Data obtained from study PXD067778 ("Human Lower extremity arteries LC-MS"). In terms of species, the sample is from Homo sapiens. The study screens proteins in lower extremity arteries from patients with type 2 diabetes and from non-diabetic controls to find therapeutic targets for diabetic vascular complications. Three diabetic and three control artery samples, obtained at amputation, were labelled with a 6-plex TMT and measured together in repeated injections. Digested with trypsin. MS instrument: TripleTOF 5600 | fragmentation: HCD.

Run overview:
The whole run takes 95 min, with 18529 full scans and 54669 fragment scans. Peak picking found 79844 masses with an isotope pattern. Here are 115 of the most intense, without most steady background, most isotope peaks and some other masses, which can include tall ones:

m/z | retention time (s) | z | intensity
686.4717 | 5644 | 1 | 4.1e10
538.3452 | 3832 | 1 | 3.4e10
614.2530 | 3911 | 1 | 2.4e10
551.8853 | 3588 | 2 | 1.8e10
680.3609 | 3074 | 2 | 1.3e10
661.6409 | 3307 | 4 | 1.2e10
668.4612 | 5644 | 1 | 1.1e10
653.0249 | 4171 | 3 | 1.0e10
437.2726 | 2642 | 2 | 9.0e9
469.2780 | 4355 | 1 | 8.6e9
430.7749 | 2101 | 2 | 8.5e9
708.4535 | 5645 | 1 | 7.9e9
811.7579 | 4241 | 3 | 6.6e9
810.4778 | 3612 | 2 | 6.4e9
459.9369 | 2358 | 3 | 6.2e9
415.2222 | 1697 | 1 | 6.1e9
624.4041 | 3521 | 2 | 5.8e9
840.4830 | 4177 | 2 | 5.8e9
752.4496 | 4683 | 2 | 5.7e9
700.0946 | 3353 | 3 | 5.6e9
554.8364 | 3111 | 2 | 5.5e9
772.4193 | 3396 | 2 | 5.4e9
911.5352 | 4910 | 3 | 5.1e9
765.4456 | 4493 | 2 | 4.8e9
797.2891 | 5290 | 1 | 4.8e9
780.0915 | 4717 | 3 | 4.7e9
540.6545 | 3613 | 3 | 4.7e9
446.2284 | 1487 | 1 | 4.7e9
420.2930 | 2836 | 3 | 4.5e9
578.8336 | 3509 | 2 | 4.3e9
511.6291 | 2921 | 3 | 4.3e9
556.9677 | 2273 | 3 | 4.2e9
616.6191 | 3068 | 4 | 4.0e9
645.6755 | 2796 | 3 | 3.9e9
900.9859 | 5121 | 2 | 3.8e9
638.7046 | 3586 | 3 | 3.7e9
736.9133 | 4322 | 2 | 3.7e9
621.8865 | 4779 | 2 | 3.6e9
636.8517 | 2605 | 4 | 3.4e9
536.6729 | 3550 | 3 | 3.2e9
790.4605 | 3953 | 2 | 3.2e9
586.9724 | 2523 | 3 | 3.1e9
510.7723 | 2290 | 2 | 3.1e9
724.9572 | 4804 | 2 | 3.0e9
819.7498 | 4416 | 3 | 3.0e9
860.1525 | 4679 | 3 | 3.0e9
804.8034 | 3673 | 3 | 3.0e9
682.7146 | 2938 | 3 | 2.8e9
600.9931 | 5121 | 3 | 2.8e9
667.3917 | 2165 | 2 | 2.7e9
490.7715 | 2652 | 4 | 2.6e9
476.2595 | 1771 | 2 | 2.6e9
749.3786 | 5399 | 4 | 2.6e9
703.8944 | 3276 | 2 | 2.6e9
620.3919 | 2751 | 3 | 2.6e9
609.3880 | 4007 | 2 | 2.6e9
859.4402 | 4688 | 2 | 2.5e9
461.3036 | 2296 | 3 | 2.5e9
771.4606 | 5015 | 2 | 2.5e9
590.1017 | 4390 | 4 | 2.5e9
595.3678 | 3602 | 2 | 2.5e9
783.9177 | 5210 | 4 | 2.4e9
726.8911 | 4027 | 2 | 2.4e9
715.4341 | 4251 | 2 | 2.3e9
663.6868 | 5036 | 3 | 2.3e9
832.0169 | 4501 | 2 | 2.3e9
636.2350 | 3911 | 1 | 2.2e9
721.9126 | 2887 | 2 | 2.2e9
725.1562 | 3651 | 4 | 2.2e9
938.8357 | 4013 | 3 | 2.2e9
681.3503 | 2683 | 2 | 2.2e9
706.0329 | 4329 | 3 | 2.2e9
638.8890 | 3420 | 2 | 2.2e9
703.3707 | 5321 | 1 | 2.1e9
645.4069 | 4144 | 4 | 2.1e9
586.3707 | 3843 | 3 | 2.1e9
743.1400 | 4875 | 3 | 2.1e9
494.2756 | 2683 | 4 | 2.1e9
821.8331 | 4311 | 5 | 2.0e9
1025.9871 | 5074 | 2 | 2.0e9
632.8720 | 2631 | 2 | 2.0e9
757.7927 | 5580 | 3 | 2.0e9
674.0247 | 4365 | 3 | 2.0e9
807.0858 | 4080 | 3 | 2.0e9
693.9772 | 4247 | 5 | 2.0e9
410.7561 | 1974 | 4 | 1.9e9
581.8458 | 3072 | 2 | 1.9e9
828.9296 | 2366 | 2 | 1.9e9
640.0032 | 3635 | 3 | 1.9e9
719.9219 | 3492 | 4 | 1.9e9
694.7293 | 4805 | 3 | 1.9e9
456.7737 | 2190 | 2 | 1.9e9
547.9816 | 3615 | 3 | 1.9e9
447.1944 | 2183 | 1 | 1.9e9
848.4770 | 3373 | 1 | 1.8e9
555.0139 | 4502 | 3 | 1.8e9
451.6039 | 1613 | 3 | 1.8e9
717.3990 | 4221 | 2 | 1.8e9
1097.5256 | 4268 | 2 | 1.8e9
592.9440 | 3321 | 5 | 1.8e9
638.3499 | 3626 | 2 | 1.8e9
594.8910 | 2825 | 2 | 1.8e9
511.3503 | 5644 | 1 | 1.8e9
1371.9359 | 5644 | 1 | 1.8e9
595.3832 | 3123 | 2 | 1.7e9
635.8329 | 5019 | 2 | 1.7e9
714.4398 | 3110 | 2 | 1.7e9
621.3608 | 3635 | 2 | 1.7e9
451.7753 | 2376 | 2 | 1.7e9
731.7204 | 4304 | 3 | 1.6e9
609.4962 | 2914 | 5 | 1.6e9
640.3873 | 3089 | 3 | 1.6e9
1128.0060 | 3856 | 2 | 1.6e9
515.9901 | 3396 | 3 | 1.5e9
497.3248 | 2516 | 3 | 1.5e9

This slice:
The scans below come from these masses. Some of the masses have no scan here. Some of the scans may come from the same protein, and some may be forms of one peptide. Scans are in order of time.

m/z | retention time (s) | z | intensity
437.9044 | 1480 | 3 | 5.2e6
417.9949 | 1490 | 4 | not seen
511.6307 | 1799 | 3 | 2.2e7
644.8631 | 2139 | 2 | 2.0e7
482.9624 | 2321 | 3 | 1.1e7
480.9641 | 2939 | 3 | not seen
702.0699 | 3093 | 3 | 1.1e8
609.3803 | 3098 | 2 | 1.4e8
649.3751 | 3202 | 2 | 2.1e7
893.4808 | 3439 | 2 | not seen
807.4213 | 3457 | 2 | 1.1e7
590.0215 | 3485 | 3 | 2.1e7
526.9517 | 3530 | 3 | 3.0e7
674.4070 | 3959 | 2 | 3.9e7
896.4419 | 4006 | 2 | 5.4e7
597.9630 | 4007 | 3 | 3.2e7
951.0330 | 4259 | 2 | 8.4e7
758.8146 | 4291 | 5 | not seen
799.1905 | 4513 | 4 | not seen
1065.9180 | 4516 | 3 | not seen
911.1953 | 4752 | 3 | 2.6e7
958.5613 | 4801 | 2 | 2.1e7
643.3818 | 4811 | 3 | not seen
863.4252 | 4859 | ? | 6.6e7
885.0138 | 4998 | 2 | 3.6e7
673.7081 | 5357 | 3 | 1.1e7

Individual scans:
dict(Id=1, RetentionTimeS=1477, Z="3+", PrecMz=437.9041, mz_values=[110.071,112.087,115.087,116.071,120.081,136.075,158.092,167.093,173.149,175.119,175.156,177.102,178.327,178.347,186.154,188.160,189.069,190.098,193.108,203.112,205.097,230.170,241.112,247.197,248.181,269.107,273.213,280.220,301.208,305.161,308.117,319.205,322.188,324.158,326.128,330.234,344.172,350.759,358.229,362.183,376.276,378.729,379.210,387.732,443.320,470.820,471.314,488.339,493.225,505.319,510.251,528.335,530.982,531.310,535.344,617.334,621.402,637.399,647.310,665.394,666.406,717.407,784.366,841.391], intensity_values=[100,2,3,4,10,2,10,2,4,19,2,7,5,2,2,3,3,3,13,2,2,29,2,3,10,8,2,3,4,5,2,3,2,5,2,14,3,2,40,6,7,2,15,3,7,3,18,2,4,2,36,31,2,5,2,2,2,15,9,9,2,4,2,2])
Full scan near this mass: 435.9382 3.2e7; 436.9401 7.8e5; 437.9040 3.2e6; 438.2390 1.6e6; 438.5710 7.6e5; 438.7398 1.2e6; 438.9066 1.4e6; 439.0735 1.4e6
Shortlist: {"[+229.1629]-QLGHHMGFR": "confident"}
Source protein: Nebulin (NEB, P20929)
Peak annotations: 110.071 = Imm-H | 112.087 = Imm-R-17 | 120.081 = Imm-F | 158.092 = y1-17 | 175.119 = y1 | 177.102 = internal-GF-28 | 189.069 = internal-MG | 205.097 = internal-GF | 230.170 = tag ion | 241.112 = internal-HM-28 | 269.107 = internal-HM | 305.161 = y2-17 | 322.188 = y2 | 324.158 = y5(2+) | 326.128 = internal-HMG | 330.234 = a1 | 358.229 = b1 | 362.183 = y3-17 | 379.210 = y3 | 443.320 = a2 | 471.314 = b2 | 493.225 = y4-17 | 510.251 = y4 | 528.335 = b3 | 637.399 = a4 | 647.310 = y5 | 665.394 = b4 | 784.366 = y6 | 841.391 = y7

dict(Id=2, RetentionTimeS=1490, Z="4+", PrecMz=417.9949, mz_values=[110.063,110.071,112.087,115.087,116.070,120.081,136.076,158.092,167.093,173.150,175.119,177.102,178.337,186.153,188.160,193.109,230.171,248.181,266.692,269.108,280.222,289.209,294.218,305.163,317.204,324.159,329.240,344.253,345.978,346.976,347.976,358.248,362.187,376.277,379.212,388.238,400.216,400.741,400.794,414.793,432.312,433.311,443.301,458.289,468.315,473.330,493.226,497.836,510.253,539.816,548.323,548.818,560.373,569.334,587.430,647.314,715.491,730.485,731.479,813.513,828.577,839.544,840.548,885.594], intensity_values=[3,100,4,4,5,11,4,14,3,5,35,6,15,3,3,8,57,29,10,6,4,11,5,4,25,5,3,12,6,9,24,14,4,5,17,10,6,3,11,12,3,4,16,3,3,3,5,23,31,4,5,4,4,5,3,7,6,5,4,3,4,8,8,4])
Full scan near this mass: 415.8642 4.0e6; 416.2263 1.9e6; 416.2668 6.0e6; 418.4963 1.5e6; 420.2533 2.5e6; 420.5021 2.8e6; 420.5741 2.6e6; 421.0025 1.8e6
Relative to scan 1, the neutral mass is about 357.26 Da heavier. The peaks in common include scan 1's y1, y3, y4, y5 and y5(2+). Shifted by that mass: scan 1's b1 to 715.491 (b2 here), b2 to 828.577 (b3 here), b3 to 885.594 (b4 here).
Shortlist: {"[+229.1629]-K[+229.1629]QLGHHMGFR": "confident"}
Source protein: Nebulin (NEB, P20929)
Peak annotations: 110.071 = Imm-H | 112.087 = Imm-R-17 | 120.081 = Imm-F | 158.092 = y1-17 | 175.119 = y1 | 230.171 = tag ion | 269.108 = internal-HM | 294.218 = b1(2+) | 305.163 = y2-17 | 324.159 = y5(2+) | 358.248 = b2(2+) | 362.187 = y3-17 | 379.212 = y3 | 414.793 = b3(2+) | 443.301 = b4(2+) | 493.226 = y4-17 | 510.253 = y4 | 587.430 = b1 | 647.314 = y5 | 715.491 = b2 | 828.577 = b3 | 885.594 = b4

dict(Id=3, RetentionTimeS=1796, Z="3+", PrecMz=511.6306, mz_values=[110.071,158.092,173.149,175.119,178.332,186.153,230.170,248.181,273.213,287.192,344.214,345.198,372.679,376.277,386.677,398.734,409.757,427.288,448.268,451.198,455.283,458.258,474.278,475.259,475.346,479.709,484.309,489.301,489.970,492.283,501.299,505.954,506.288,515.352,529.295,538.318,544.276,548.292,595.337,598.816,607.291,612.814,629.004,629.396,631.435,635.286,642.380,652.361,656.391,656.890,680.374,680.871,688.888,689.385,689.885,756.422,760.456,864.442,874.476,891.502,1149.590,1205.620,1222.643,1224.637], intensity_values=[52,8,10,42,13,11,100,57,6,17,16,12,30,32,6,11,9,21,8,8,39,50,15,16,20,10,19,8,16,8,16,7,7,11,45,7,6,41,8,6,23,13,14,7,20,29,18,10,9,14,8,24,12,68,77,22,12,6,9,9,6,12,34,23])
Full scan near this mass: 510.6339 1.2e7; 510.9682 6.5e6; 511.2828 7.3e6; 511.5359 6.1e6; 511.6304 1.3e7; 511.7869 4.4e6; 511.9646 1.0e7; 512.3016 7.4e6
Shortlist: {"[+229.1629]-NNALNMNK[+229.1629]R": "confident"}
Source protein: Nebulin (NEB, P20929)
Peak annotations: 158.092 = y1-17 | 175.119 = y1 | 230.170 = tag ion | 344.214 = b1 | 458.258 = b2 | 501.299 = a3 | 505.954 = p-17(3+) | 506.288 = p-17(3+) M+1 | 515.352 = y2-17 | 529.295 = b3 | 538.318 = y7(2+) | 595.337 = y8(2+) | 629.396 = y3-17 | 642.380 = b4 | 756.422 = b5 | 874.476 = y5-17 | 891.502 = y5

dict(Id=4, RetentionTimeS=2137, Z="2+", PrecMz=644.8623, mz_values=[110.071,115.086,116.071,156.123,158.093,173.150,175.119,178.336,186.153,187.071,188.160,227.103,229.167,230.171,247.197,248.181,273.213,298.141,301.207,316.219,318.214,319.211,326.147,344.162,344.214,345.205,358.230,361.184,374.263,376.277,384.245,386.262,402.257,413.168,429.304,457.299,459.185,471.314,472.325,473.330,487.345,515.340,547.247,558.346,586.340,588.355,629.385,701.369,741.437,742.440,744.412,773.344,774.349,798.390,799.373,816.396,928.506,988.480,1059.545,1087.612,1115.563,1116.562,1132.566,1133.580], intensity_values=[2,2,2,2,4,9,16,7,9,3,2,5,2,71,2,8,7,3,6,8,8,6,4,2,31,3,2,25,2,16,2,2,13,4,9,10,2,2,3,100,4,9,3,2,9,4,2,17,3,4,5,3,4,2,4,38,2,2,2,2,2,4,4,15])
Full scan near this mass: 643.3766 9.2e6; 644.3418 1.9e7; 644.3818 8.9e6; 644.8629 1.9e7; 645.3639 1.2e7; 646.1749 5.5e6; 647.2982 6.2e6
Shortlist: {"[+229.1629]-NIEDDPK[+229.1629]": "confident"}
Source protein: Nebulin (NEB, P20929)
Peak annotations: 230.171 = tag ion | 316.219 = a1 | 344.214 = b1 | 376.277 = y1 | 429.304 = a2 | 457.299 = b2 | 473.330 = y2 | 558.346 = a3 | 586.340 = b3 | 588.355 = y3 | 701.369 = b4 | 798.390 = b5-18 | 799.373 = b5-17 | 816.396 = b5
Looks chimeric with: [+229.1629]-ATLPEADGER (2+), giving 175.119 = y1 | 361.184 = y3 | 402.257 = b2 | 515.340 = b3 | 547.247 = y5 | 741.437 = b5 | 773.344 = y7

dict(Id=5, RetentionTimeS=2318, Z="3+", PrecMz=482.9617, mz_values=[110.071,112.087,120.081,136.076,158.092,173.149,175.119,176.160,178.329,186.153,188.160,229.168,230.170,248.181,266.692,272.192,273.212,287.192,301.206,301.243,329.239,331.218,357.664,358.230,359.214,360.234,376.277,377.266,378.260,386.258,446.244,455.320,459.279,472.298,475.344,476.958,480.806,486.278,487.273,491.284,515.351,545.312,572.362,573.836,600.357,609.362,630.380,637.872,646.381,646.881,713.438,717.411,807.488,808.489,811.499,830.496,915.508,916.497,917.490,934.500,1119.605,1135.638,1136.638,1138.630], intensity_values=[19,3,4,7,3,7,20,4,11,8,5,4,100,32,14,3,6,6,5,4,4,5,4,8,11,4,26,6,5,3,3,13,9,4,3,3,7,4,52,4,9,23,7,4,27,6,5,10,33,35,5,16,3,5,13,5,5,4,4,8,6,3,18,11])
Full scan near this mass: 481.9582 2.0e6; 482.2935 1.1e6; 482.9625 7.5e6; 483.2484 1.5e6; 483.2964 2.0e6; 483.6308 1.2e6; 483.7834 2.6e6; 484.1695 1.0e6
Shortlist: {"[+229.1629]-AGEILSDRK[+229.1629]": "confident"}
Source protein: Nebulin (NEB, P20929)
Peak annotations: 112.087 = Imm-R-17 | 230.170 = tag ion | 266.692 = y2(2+) | 273.212 = a1 | 301.206 = b1 | 358.230 = b2 | 376.277 = y1 | 459.279 = a3 | 472.298 = y6-17(2+) | 476.958 = p-18(3+) | 480.806 = y6(2+) | 487.273 = b3 | 515.351 = y2-17 | 572.362 = a4 | 573.836 = y8(2+) | 600.357 = b4 | 630.380 = y3-17 | 713.438 = b5 | 717.411 = y4-17 | 830.496 = y5-17 | 915.508 = b7

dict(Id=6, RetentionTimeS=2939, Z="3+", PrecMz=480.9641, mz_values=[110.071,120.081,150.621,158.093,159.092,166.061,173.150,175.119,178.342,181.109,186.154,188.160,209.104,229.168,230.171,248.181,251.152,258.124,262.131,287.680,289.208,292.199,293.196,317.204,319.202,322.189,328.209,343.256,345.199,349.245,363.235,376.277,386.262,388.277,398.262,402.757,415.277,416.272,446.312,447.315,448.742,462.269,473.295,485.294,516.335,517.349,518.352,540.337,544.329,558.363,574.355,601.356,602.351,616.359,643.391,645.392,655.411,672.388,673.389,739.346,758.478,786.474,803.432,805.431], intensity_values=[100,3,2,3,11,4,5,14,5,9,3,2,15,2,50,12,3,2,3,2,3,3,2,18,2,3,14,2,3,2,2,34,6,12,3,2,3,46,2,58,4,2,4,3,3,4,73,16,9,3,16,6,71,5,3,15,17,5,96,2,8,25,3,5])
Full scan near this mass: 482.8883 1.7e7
Shortlist: {"[+229.1629]-SVWAIHAAK[+229.1629]": "confident"}
Source protein: Nebulin (NEB, P20929)
Peak annotations: 110.071 = Imm-H | 159.092 = Imm-W | 181.109 = internal-HA-28 | 209.104 = internal-HA | 230.171 = tag ion | 251.152 = internal-IH | 258.124 = internal-WA | 289.208 = a1 | 317.204 = b1 | 322.189 = internal-AIH | 328.209 = y4(2+) | 376.277 = y1 | 388.277 = a2 | 398.262 = b2-18 | 416.272 = b2 | 447.315 = y2 | 462.269 = b6(2+) | 518.352 = y3 | 574.355 = a3 | 602.351 = b3 | 645.392 = a4 | 655.411 = y4 | 673.389 = b4 | 758.478 = a5 | 786.474 = b5

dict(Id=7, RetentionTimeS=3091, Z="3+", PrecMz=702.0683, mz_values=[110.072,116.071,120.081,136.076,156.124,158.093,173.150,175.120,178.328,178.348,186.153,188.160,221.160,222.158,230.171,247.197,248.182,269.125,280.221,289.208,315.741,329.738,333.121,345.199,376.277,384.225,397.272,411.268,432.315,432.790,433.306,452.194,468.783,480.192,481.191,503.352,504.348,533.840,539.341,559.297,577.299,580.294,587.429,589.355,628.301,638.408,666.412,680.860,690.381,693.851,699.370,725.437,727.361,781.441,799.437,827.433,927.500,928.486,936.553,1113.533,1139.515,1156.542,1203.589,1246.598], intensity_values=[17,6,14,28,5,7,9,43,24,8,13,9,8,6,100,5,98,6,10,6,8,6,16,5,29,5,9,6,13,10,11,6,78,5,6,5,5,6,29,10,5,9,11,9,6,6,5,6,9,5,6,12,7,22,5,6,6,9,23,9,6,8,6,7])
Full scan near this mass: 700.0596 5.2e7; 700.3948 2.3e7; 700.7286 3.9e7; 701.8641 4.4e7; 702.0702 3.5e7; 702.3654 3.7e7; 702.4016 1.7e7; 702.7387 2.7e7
Shortlist: {"[+229.1629]-K[+229.1629]AYDLQSDSVYK[+229.1629]": "confident"}
Source protein: Nebulin (NEB, P20929)
Peak annotations: 136.076 = Imm-Y | 230.171 = tag ion | 329.738 = b2(2+) | 376.277 = y1 | 411.268 = b3(2+) | 468.783 = b4(2+) | 539.341 = y2 | 587.429 = b1 | 589.355 = b6(2+) | 638.408 = y3 | 690.381 = b8(2+) | 725.437 = y4 | 927.500 = y6 | 936.553 = b4

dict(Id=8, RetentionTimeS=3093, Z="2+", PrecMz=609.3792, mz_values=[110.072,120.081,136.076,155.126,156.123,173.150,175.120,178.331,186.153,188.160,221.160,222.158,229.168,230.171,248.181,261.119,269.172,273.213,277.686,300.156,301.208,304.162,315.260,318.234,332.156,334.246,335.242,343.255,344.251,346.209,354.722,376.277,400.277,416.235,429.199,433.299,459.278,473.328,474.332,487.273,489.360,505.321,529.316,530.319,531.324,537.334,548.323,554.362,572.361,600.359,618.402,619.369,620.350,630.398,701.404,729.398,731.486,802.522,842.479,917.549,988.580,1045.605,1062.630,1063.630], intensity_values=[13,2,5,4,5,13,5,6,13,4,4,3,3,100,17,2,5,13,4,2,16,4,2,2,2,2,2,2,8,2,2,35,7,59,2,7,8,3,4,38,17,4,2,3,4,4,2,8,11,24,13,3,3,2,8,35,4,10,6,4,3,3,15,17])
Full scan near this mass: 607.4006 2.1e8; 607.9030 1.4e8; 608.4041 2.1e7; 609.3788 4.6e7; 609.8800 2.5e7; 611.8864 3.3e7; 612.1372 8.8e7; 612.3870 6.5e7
Shortlist: {"[+229.1629]-ADAIEIK[+229.1629]": "confident"}
Source protein: Nebulin (NEB, P20929)
Peak annotations: 230.171 = tag ion | 273.213 = a1 | 300.156 = internal-DAI | 301.208 = b1 | 376.277 = y1 | 416.235 = b2 | 429.199 = internal-DAIE | 459.278 = y6(2+) | 487.273 = b3 | 489.360 = y2 | 572.361 = a4 | 600.359 = b4 | 618.402 = y3 | 701.404 = a5 | 729.398 = b5 | 731.486 = y4 | 802.522 = y5 | 842.479 = b6 | 917.549 = y6

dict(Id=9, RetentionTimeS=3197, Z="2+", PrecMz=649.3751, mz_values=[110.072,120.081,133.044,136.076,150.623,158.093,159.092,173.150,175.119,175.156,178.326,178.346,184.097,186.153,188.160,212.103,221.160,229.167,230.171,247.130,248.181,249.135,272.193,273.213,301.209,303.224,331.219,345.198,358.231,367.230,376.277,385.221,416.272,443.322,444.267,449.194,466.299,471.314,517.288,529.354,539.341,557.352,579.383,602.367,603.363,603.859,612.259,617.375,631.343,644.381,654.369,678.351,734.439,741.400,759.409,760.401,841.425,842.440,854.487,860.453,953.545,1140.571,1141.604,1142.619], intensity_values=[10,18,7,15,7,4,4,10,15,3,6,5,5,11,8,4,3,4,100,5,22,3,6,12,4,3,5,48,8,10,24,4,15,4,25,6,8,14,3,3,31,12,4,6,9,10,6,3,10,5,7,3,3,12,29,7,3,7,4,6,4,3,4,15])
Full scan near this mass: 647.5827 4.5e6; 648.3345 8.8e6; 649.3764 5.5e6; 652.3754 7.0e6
Shortlist: {"[+229.1629]-DVISDYK[+229.1629]": "confident"}
Source protein: Nebulin (NEB, P20929)
Peak annotations: 136.076 = Imm-Y | 230.171 = tag ion | 345.198 = b1 | 376.277 = y1 | 416.272 = a2 | 444.267 = b2 | 529.354 = a3 | 539.341 = y2 | 557.352 = b3 | 644.381 = b4 | 654.369 = y3 | 741.400 = y4 | 759.409 = b5 | 854.487 = y5 | 953.545 = y6

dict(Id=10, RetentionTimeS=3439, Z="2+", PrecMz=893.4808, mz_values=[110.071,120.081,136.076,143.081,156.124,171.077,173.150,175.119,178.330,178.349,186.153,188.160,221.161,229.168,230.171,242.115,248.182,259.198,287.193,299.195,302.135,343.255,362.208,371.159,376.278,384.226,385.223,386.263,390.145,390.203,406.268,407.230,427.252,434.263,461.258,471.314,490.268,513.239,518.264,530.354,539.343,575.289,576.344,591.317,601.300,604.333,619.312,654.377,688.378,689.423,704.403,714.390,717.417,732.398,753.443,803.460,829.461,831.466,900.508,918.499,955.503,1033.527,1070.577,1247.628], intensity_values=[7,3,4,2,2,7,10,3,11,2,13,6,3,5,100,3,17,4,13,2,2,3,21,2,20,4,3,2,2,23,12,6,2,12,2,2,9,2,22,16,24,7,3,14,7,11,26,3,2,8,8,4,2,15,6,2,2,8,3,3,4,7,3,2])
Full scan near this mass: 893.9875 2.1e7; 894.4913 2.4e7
Shortlist: {"[+229.1629]-C[+57.0215]QTLVSDVDYK[+229.1629]": "confident"}
Source protein: Nebulin (NEB, P20929)
Peak annotations: 136.076 = Imm-Y | 230.171 = tag ion | 302.135 = internal-VSD | 362.208 = a1 | 376.278 = y1 | 390.203 = b1 | 490.268 = a2 | 518.264 = b2 | 539.343 = y2 | 591.317 = a3 | 601.300 = b3-18 | 619.312 = b3 | 654.377 = y3 | 704.403 = a4 | 714.390 = b4-18 | 732.398 = b4 | 753.443 = y4 | 831.466 = b5 | 918.499 = b6 | 955.503 = y6 | 1033.527 = b7 | 1247.628 = b9

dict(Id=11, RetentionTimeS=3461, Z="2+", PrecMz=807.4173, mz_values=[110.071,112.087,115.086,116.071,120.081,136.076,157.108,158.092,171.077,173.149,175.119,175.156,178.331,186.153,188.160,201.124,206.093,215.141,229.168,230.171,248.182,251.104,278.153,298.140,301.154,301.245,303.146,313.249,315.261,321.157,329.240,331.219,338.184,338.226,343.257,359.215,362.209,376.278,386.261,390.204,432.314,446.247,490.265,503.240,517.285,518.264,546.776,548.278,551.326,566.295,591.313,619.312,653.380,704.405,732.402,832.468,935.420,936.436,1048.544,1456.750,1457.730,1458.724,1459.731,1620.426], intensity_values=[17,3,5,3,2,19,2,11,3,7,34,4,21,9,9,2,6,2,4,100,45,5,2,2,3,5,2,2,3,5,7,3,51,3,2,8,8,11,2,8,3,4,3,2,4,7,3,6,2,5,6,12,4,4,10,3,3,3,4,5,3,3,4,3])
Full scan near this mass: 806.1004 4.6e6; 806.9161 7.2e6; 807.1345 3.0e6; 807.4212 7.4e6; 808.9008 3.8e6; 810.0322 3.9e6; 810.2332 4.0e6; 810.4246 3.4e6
Shortlist: {"[+229.1629]-C[+57.0215]QTLVTDIDYR selected as M+1": "confident"}
Source protein: Nebulin (NEB, P20929)
Peak annotations: 112.087 = Imm-R-17 | 136.076 = Imm-Y | 157.108 = y1-18 | 158.092 = y1-17 | 175.119 = y1 | 230.171 = tag ion | 321.157 = y2-17 | 338.184 = y2 | 362.209 = a1 | 390.204 = b1 | 490.265 = a2 | 518.264 = b2 | 548.278 = y4-18 | 566.295 = y4 | 591.313 = a3 | 619.312 = b3 | 704.405 = a4 | 732.402 = b4

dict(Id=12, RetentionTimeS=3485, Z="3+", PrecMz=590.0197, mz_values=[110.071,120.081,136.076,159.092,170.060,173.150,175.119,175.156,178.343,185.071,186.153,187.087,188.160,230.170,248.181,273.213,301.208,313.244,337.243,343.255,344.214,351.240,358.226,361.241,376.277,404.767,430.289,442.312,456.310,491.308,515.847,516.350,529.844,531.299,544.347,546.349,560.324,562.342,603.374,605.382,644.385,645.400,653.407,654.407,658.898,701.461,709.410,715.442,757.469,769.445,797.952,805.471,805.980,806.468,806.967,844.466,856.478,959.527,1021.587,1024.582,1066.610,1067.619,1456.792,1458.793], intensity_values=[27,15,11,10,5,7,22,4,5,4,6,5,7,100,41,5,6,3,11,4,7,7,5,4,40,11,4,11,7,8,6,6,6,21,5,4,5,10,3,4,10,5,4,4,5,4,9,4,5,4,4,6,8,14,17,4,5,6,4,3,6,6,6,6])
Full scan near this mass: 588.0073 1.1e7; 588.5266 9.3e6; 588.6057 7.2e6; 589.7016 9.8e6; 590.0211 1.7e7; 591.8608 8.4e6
Shortlist: {"[+229.1629]-ATEILSDK[+229.1629]IYR selected as M+1": "confident"}
Source protein: Nebulin (NEB, P20929)
Peak annotations: 136.076 = Imm-Y | 175.119 = y1 | 230.170 = tag ion | 273.213 = a1 | 301.208 = b1 | 404.767 = y4(2+) | 531.299 = b3 | 562.342 = y7(2+) | 644.385 = b4 | 658.898 = b8(2+) | 715.442 = b9(2+) | 757.469 = b5 | 959.527 = b7

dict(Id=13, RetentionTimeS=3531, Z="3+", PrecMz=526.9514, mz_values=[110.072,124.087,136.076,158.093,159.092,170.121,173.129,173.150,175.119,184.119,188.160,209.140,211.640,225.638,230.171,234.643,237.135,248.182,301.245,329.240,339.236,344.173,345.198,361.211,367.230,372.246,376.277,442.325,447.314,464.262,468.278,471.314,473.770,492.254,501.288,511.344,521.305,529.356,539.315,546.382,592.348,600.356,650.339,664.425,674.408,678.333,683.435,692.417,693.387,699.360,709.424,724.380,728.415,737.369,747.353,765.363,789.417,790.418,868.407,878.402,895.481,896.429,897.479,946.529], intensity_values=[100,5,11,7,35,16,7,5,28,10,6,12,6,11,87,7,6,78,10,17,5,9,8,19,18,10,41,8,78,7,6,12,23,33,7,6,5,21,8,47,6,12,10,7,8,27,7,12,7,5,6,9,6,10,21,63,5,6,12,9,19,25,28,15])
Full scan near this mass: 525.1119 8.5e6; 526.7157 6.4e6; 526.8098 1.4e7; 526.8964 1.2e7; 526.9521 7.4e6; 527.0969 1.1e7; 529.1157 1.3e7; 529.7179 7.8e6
Shortlist: {"[+229.1629]-MMWSMHVAK[+229.1629]": "confident"}
Source protein: Nebulin (NEB, P20929)
Peak annotations: 110.072 = Imm-H | 159.092 = Imm-W | 209.140 = internal-HV-28 | 230.171 = tag ion | 237.135 = internal-HV | 361.211 = b1 | 376.277 = y1 | 447.314 = y2 | 464.262 = a2 | 492.254 = b2 | 529.356 = y3-17 | 546.382 = y3 | 650.339 = a3 | 678.333 = b3 | 683.435 = y4 | 737.369 = a4 | 747.353 = b4-18 | 765.363 = b4 | 878.402 = b5-18

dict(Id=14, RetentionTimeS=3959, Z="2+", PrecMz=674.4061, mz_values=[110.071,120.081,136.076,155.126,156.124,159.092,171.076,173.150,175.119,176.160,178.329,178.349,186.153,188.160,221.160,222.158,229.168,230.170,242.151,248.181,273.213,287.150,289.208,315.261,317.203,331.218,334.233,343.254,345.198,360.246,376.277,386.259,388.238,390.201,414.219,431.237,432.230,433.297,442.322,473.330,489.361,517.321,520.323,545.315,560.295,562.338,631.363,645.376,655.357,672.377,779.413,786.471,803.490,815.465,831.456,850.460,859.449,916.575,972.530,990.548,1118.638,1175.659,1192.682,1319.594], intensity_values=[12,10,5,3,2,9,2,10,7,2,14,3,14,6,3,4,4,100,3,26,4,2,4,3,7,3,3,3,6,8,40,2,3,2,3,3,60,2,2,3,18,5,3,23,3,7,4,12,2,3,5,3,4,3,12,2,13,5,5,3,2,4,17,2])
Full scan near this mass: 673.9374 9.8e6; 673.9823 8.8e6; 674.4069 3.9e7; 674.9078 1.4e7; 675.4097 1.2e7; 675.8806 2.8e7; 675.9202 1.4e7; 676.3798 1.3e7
Shortlist: {"[+229.1629]-SDLQWLK[+229.1629]": "probable"}
Source protein: Nebulin (NEB, P20929)
Peak annotations: 159.092 = Imm-W | 230.170 = tag ion | 289.208 = a1 | 317.203 = b1 | 376.277 = y1 | 414.219 = b2-18 | 432.230 = b2 | 489.361 = y2 | 517.321 = a3 | 545.315 = b3 | 655.357 = b4-18 | 786.471 = y4-17 | 831.456 = a5 | 859.449 = b5 | 916.575 = y5 | 972.530 = b6

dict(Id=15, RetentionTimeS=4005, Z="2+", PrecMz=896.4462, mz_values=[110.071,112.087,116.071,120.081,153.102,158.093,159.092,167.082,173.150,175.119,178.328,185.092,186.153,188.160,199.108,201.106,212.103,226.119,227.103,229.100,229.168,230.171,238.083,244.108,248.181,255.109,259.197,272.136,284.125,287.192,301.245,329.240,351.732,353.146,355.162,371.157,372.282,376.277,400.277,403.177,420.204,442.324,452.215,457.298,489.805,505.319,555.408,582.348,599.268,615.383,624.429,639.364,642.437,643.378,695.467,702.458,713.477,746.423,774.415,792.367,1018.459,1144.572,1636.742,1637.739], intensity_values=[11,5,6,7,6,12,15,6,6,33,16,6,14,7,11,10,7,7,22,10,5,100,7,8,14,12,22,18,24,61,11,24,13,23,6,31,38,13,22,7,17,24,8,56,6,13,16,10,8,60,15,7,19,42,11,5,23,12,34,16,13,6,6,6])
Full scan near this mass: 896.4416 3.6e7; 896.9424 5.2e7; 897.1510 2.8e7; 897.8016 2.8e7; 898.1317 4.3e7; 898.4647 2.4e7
Shortlist: {"[+229.1629]-GIGWMPEGSVEMNR": "confident"}
Source protein: Nebulin (NEB, P20929)
Peak annotations: 112.087 = Imm-R-17 | 158.093 = y1-17 | 159.092 = Imm-W | 175.119 = y1 | 230.171 = tag ion | 259.197 = a1 | 272.136 = y2-17 | 284.125 = internal-PEG | 287.192 = b1 | 371.157 = internal-PEGS | 372.282 = a2 | 400.277 = b2 | 403.177 = y3-17 | 420.204 = y3 | 457.298 = b3 | 599.268 = internal-PEGSVE | 615.383 = a4 | 643.378 = b4 | 746.423 = a5 | 774.415 = b5 | 792.367 = y7 | 1018.459 = y9 | 1144.572 = b9

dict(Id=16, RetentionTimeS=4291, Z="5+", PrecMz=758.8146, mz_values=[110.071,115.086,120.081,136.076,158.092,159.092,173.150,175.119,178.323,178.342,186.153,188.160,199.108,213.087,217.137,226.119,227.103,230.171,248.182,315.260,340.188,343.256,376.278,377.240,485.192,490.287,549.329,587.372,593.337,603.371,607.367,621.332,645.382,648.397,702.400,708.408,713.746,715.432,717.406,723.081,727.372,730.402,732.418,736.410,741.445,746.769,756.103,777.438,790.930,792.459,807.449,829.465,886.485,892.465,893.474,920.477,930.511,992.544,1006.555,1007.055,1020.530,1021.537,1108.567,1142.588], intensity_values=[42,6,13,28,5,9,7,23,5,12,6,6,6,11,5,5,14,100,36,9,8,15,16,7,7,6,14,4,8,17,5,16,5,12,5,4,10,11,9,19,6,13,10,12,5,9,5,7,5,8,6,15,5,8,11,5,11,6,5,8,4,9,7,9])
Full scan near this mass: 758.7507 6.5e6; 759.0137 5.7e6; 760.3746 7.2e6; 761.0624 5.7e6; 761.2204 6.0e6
Shortlist: {"[+229.1629]-LYTEAWDK[+229.1629]DK[+229.1629]TQVHIMPDTPEIMLAR selected as M+1": "confident"}
Source protein: Nebulin (NEB, P20929)
Peak annotations: 110.071 = Imm-H | 136.076 = Imm-Y | 158.092 = y1-17 | 159.092 = Imm-W | 175.119 = y1 | 230.171 = tag ion | 315.260 = a1 | 340.188 = internal-PEI | 343.256 = b1 | 490.287 = y4 | 587.372 = internal-K[+229.1629]TQ | 603.371 = y5 | 607.367 = b3 | 702.400 = internal-DK[+229.1629]TQ | 723.081 = b12(3+) | 732.418 = y6 | 736.410 = b4 | 756.103 = b13(3+) | 790.930 = b9(2+) | 807.449 = b5 | 829.465 = y7 | 930.511 = y8 | 1108.567 = b7 | 1142.588 = y10

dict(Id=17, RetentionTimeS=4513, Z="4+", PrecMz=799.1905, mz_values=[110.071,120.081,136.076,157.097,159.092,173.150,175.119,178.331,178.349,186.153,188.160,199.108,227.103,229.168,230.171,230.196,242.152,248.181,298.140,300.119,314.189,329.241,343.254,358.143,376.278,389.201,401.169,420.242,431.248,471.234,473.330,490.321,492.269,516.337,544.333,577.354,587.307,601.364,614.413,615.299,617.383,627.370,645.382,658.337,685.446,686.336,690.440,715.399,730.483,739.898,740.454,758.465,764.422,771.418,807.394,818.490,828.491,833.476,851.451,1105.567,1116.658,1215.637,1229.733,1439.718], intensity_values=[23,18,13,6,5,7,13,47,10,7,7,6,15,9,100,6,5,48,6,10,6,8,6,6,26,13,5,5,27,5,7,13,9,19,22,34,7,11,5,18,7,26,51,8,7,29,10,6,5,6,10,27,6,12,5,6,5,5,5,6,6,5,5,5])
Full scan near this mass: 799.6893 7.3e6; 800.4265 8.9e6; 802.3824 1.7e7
Shortlist: {"[+229.1629]-SNITIPSDTPEMLQAHINALQISNK[+229.1629]": "probable"}
Source protein: Nebulin (NEB, P20929)
Peak annotations: 110.071 = Imm-H | 230.171 = tag ion | 300.119 = internal-PSD | 358.143 = internal-PEM | 376.278 = y1 | 401.169 = internal-PSDT | 431.248 = b2 | 490.321 = y2 | 516.337 = a3 | 544.333 = b3 | 577.354 = y3 | 617.383 = a4 | 627.370 = b4-18 | 645.382 = b4 | 690.440 = y4 | 740.454 = b5-18 | 758.465 = b5 | 818.490 = y5 | 1116.658 = y8

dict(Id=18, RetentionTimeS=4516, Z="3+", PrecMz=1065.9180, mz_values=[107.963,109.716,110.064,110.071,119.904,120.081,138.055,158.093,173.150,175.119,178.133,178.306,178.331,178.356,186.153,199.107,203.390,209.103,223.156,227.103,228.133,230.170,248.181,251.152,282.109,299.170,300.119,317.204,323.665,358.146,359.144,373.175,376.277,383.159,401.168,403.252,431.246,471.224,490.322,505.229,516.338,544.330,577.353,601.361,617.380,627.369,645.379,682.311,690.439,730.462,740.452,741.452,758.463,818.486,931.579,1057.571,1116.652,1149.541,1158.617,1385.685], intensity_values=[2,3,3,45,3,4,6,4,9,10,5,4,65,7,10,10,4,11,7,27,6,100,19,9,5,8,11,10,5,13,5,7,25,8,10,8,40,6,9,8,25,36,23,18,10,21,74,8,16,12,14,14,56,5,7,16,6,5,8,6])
Shortlist: {"[+229.1629]-SNITIPSDTPEMLQAHINALQISNK[+229.1629] selected as M+2": "confident"}
Source protein: Nebulin (NEB, P20929)
Peak annotations: 110.071 = Imm-H | 199.107 = internal-TP | 209.103 = internal-AH | 223.156 = internal-HI-28 | 227.103 = internal-PE | 228.133 = internal-NI | 230.170 = tag ion | 251.152 = internal-HI | 282.109 = internal-PSD-18 | 299.170 = internal-INA | 300.119 = internal-PSD | 317.204 = b1 | 358.146 = internal-PEM | 376.277 = y1 | 401.168 = internal-PSDT | 403.252 = a2 | 431.246 = b2 | 490.322 = y2 | 516.338 = a3 | 544.330 = b3 | 577.353 = y3 | 617.380 = a4 | 627.369 = b4-18 | 645.379 = b4 | 690.439 = y4 | 740.452 = b5-18 | 741.452 = b5-18 M+1 | 758.463 = b5 | 818.486 = y5 | 931.579 = y6 | 1057.571 = b8 | 1116.652 = y8 | 1158.617 = b9

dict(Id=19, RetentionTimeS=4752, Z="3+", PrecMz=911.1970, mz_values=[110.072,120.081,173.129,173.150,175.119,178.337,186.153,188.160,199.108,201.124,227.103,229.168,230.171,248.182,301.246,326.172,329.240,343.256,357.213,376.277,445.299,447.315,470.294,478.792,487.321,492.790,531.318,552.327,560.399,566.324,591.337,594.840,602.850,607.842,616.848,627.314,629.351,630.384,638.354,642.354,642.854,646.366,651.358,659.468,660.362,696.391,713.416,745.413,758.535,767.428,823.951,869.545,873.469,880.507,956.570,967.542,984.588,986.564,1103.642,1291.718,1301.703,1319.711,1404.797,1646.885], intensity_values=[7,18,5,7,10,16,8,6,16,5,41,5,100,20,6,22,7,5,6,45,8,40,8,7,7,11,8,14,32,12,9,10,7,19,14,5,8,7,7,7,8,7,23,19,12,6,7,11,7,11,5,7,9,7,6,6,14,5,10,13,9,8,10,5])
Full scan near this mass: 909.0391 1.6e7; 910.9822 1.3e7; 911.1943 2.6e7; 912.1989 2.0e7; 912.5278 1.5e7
Shortlist: {"[+229.1629]-TRPEALSFTSIVDTPEVVLAK[+229.1629]": "confident"}
Source protein: Nebulin (NEB, P20929)
Peak annotations: 120.081 = Imm-F | 173.129 = internal-LS-28 | 199.108 = internal-TP | 201.124 = internal-LS | 227.103 = internal-PE | 230.171 = tag ion | 326.172 = internal-PEV | 357.213 = b4(2+) | 376.277 = y1 | 447.315 = y2 | 470.294 = b2-17 | 487.321 = b2 | 492.790 = b7(2+) | 560.399 = y3 | 566.324 = b8(2+) | 607.842 = b9-18(2+) | 616.848 = b9(2+) | 651.358 = b10-18(2+) | 659.468 = y4 | 660.362 = b10(2+) | 696.391 = b4-17 | 713.416 = b4 | 758.535 = y5 | 767.428 = b5-17 | 823.951 = b13(2+) | 880.507 = b6-17 | 967.542 = b7-17 | 1291.718 = a10 | 1301.703 = b10-18 | 1319.711 = b10 | 1646.885 = b13
Looks chimeric with: [+229.1629]-MGLVDQLVEPLGPGLK[+229.1629]PPEER (3+), giving 175.119 = y1 | 531.318 = b3 | 627.314 = y5 | 630.384 = b4 | 745.413 = b5 | 873.469 = b6 | 986.564 = b7

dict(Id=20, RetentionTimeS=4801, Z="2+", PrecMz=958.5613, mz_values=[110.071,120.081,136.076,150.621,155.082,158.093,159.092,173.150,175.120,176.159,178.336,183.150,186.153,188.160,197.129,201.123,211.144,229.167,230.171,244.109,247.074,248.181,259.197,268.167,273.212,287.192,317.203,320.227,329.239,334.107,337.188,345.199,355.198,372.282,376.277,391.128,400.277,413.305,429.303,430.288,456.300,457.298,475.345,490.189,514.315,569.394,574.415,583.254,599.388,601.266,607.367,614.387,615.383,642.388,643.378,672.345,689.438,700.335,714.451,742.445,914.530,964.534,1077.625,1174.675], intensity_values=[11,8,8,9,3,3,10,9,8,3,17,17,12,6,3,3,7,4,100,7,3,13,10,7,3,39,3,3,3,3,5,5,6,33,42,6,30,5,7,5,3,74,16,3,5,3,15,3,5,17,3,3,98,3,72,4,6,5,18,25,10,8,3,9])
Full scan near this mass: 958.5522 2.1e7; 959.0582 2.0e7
Shortlist: {"[+229.1629]-GIGWVPIGSMDVVK[+229.1629]": "confident"}
Source protein: Nebulin (NEB, P20929)
Peak annotations: 159.092 = Imm-W | 183.150 = internal-PI-28 | 197.129 = internal-VP | 211.144 = internal-PI | 230.171 = tag ion | 244.109 = internal-GW | 247.074 = internal-MD | 259.197 = a1 | 268.167 = internal-PIG | 287.192 = b1 | 334.107 = internal-SMD | 355.198 = internal-PIGS | 372.282 = a2 | 376.277 = y1 | 391.128 = internal-GSMD | 400.277 = b2 | 429.303 = a3 | 457.298 = b3 | 475.345 = y2 | 574.415 = y3 | 601.266 = internal-PIGSMD | 615.383 = a4 | 643.378 = b4 | 689.438 = y4 | 714.451 = a5 | 742.445 = b5 | 964.534 = y7 | 1077.625 = y8 | 1174.675 = y9

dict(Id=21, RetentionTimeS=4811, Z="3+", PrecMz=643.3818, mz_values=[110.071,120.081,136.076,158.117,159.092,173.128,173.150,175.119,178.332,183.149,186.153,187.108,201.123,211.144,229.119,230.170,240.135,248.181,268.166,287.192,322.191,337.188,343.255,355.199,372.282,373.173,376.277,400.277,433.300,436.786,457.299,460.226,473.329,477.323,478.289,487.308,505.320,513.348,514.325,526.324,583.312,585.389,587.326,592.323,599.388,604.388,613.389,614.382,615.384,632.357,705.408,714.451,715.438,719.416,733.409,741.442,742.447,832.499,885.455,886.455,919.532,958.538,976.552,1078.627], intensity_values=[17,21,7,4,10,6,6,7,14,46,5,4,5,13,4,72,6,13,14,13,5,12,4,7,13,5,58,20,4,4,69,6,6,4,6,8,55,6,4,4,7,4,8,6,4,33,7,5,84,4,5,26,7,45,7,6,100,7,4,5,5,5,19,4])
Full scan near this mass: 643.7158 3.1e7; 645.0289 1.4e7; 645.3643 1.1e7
Shortlist: {"[+229.1629]-GIGWVPIGSVEVEK[+229.1629]": "confident"}
Source protein: Nebulin (NEB, P20929)
Peak annotations: 159.092 = Imm-W | 183.149 = internal-PI-28 | 187.108 = internal-SV | 201.123 = internal-VE-28 | 211.144 = internal-PI | 229.119 = internal-VE | 230.170 = tag ion | 268.166 = internal-PIG | 287.192 = b1 | 355.199 = internal-PIGS | 372.282 = a2 | 373.173 = internal-GSVE | 376.277 = y1 | 400.277 = b2 | 457.299 = b3 | 487.308 = y2-18 | 505.320 = y2 | 583.312 = internal-PIGSVE | 604.388 = y3 | 714.451 = a5 | 742.447 = b5 | 832.499 = y5 | 919.532 = y6 | 958.538 = y7-18 | 976.552 = y7 | 1078.627 = b9-18

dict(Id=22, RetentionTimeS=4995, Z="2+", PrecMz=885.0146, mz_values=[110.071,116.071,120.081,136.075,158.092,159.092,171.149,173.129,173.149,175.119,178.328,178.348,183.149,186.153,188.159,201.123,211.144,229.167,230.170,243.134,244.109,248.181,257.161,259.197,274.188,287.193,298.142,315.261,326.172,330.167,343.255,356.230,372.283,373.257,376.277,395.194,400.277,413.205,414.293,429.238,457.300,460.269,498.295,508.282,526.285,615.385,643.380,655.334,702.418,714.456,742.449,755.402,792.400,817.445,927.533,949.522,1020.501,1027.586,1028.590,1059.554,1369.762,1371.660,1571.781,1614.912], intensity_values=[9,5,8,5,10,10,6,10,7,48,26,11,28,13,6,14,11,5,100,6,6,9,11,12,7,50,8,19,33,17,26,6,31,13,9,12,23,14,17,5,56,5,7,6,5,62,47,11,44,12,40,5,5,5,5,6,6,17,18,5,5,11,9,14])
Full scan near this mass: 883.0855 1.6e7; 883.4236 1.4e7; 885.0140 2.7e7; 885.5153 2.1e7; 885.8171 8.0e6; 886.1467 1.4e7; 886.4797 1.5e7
Shortlist: {"[+229.1629]-GIGWVPIDSLEVVR": "confident"}
Source protein: Nebulin (NEB, P20929)
Peak annotations: 158.092 = y1-17 | 159.092 = Imm-W | 173.129 = internal-SL-28 | 175.119 = y1 | 183.149 = internal-PI-28 | 201.123 = internal-SL | 211.144 = internal-PI | 230.170 = tag ion | 243.134 = internal-LE | 244.109 = internal-GW | 257.161 = y2-17 | 259.197 = a1 | 274.188 = y2 | 287.193 = b1 | 326.172 = internal-PID | 330.167 = internal-SLE | 356.230 = y3-17 | 372.283 = a2 | 373.257 = y3 | 400.277 = b2 | 413.205 = internal-PIDS | 429.238 = internal-IDSL | 457.300 = b3 | 615.385 = y5 | 643.380 = b4 | 655.334 = internal-PIDSLE | 702.418 = y6 | 714.456 = a5 | 742.449 = b5 | 817.445 = y7 | 1027.586 = y9 | 1028.590 = y9 M+1 | 1369.762 = y12

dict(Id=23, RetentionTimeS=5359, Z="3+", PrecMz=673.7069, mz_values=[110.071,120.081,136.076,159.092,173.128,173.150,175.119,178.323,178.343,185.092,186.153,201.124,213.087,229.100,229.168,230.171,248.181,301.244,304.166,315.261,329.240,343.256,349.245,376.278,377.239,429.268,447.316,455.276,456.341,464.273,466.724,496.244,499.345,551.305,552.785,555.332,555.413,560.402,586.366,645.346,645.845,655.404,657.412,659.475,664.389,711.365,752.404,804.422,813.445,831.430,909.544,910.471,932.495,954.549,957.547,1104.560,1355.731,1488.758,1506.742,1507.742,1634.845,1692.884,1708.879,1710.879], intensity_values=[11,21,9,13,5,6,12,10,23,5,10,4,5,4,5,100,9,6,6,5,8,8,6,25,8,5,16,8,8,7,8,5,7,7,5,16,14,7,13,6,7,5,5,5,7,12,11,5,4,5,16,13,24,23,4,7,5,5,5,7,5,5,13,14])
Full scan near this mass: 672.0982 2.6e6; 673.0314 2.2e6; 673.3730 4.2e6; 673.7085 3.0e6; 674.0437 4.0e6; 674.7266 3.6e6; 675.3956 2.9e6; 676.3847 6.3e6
Shortlist: none found

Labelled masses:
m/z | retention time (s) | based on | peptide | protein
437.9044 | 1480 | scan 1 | [+229.1629]-QLGHHMGFR | NEB
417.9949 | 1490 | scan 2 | [+229.1629]-K[+229.1629]QLGHHMGFR | NEB
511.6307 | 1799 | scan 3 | [+229.1629]-NNALNMNK[+229.1629]R | NEB
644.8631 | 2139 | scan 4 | [+229.1629]-NIEDDPK[+229.1629] | NEB
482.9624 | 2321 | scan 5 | [+229.1629]-AGEILSDRK[+229.1629] | NEB
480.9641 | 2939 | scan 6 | [+229.1629]-SVWAIHAAK[+229.1629] | NEB
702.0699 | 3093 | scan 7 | [+229.1629]-K[+229.1629]AYDLQSDSVYK[+229.1629] | NEB
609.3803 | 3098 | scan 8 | [+229.1629]-ADAIEIK[+229.1629] | NEB
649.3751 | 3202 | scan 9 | [+229.1629]-DVISDYK[+229.1629] | NEB
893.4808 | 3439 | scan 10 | [+229.1629]-C[+57.0215]QTLVSDVDYK[+229.1629] | NEB
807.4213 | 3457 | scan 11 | [+229.1629]-C[+57.0215]QTLVTDIDYR selected as M+1 | NEB
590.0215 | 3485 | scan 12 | [+229.1629]-ATEILSDK[+229.1629]IYR selected as M+1 | NEB
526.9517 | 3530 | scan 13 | [+229.1629]-MMWSMHVAK[+229.1629] | NEB
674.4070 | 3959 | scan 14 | [+229.1629]-SDLQWLK[+229.1629] | NEB
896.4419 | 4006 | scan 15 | [+229.1629]-GIGWMPEGSVEMNR | NEB
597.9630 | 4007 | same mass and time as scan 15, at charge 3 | [+229.1629]-GIGWMPEGSVEMNR | NEB
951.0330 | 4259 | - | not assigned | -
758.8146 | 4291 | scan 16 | [+229.1629]-LYTEAWDK[+229.1629]DK[+229.1629]TQVHIMPDTPEIMLAR selected as M+1 | NEB
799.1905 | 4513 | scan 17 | [+229.1629]-SNITIPSDTPEMLQAHINALQISNK[+229.1629] | NEB
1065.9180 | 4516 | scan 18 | [+229.1629]-SNITIPSDTPEMLQAHINALQISNK[+229.1629] selected as M+2 | NEB
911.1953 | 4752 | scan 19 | [+229.1629]-TRPEALSFTSIVDTPEVVLAK[+229.1629] | NEB
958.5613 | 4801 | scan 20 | [+229.1629]-GIGWVPIGSMDVVK[+229.1629] | NEB
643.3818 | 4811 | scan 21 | [+229.1629]-GIGWVPIGSVEVEK[+229.1629] | NEB
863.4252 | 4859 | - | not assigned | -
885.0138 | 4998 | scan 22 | [+229.1629]-GIGWVPIDSLEVVR | NEB
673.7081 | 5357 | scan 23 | not assigned | -

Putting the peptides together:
- Scans 1, 2, 3, 4, 5, 6, 7, 8, 9, 10, 11, 12, 13, 14, 15, 16, 17, 18, 19, 20, 21 and 22: 21 peptides of Nebulin (NEB, P20929). These scans cover residues 2567-2582, 2615-2625, 2657-2663, 2924-2934, 3150-3163, 3199-3207, 3273-3279, 3451-3476, 3636-3649, 3879-3892, 3896-3904, 4073-4083, 4103-4114, 4122-4135, 4150-4170, 4190-4214, 4232-4238, 4258-4267 and 4275-4283 of its 8525 residues.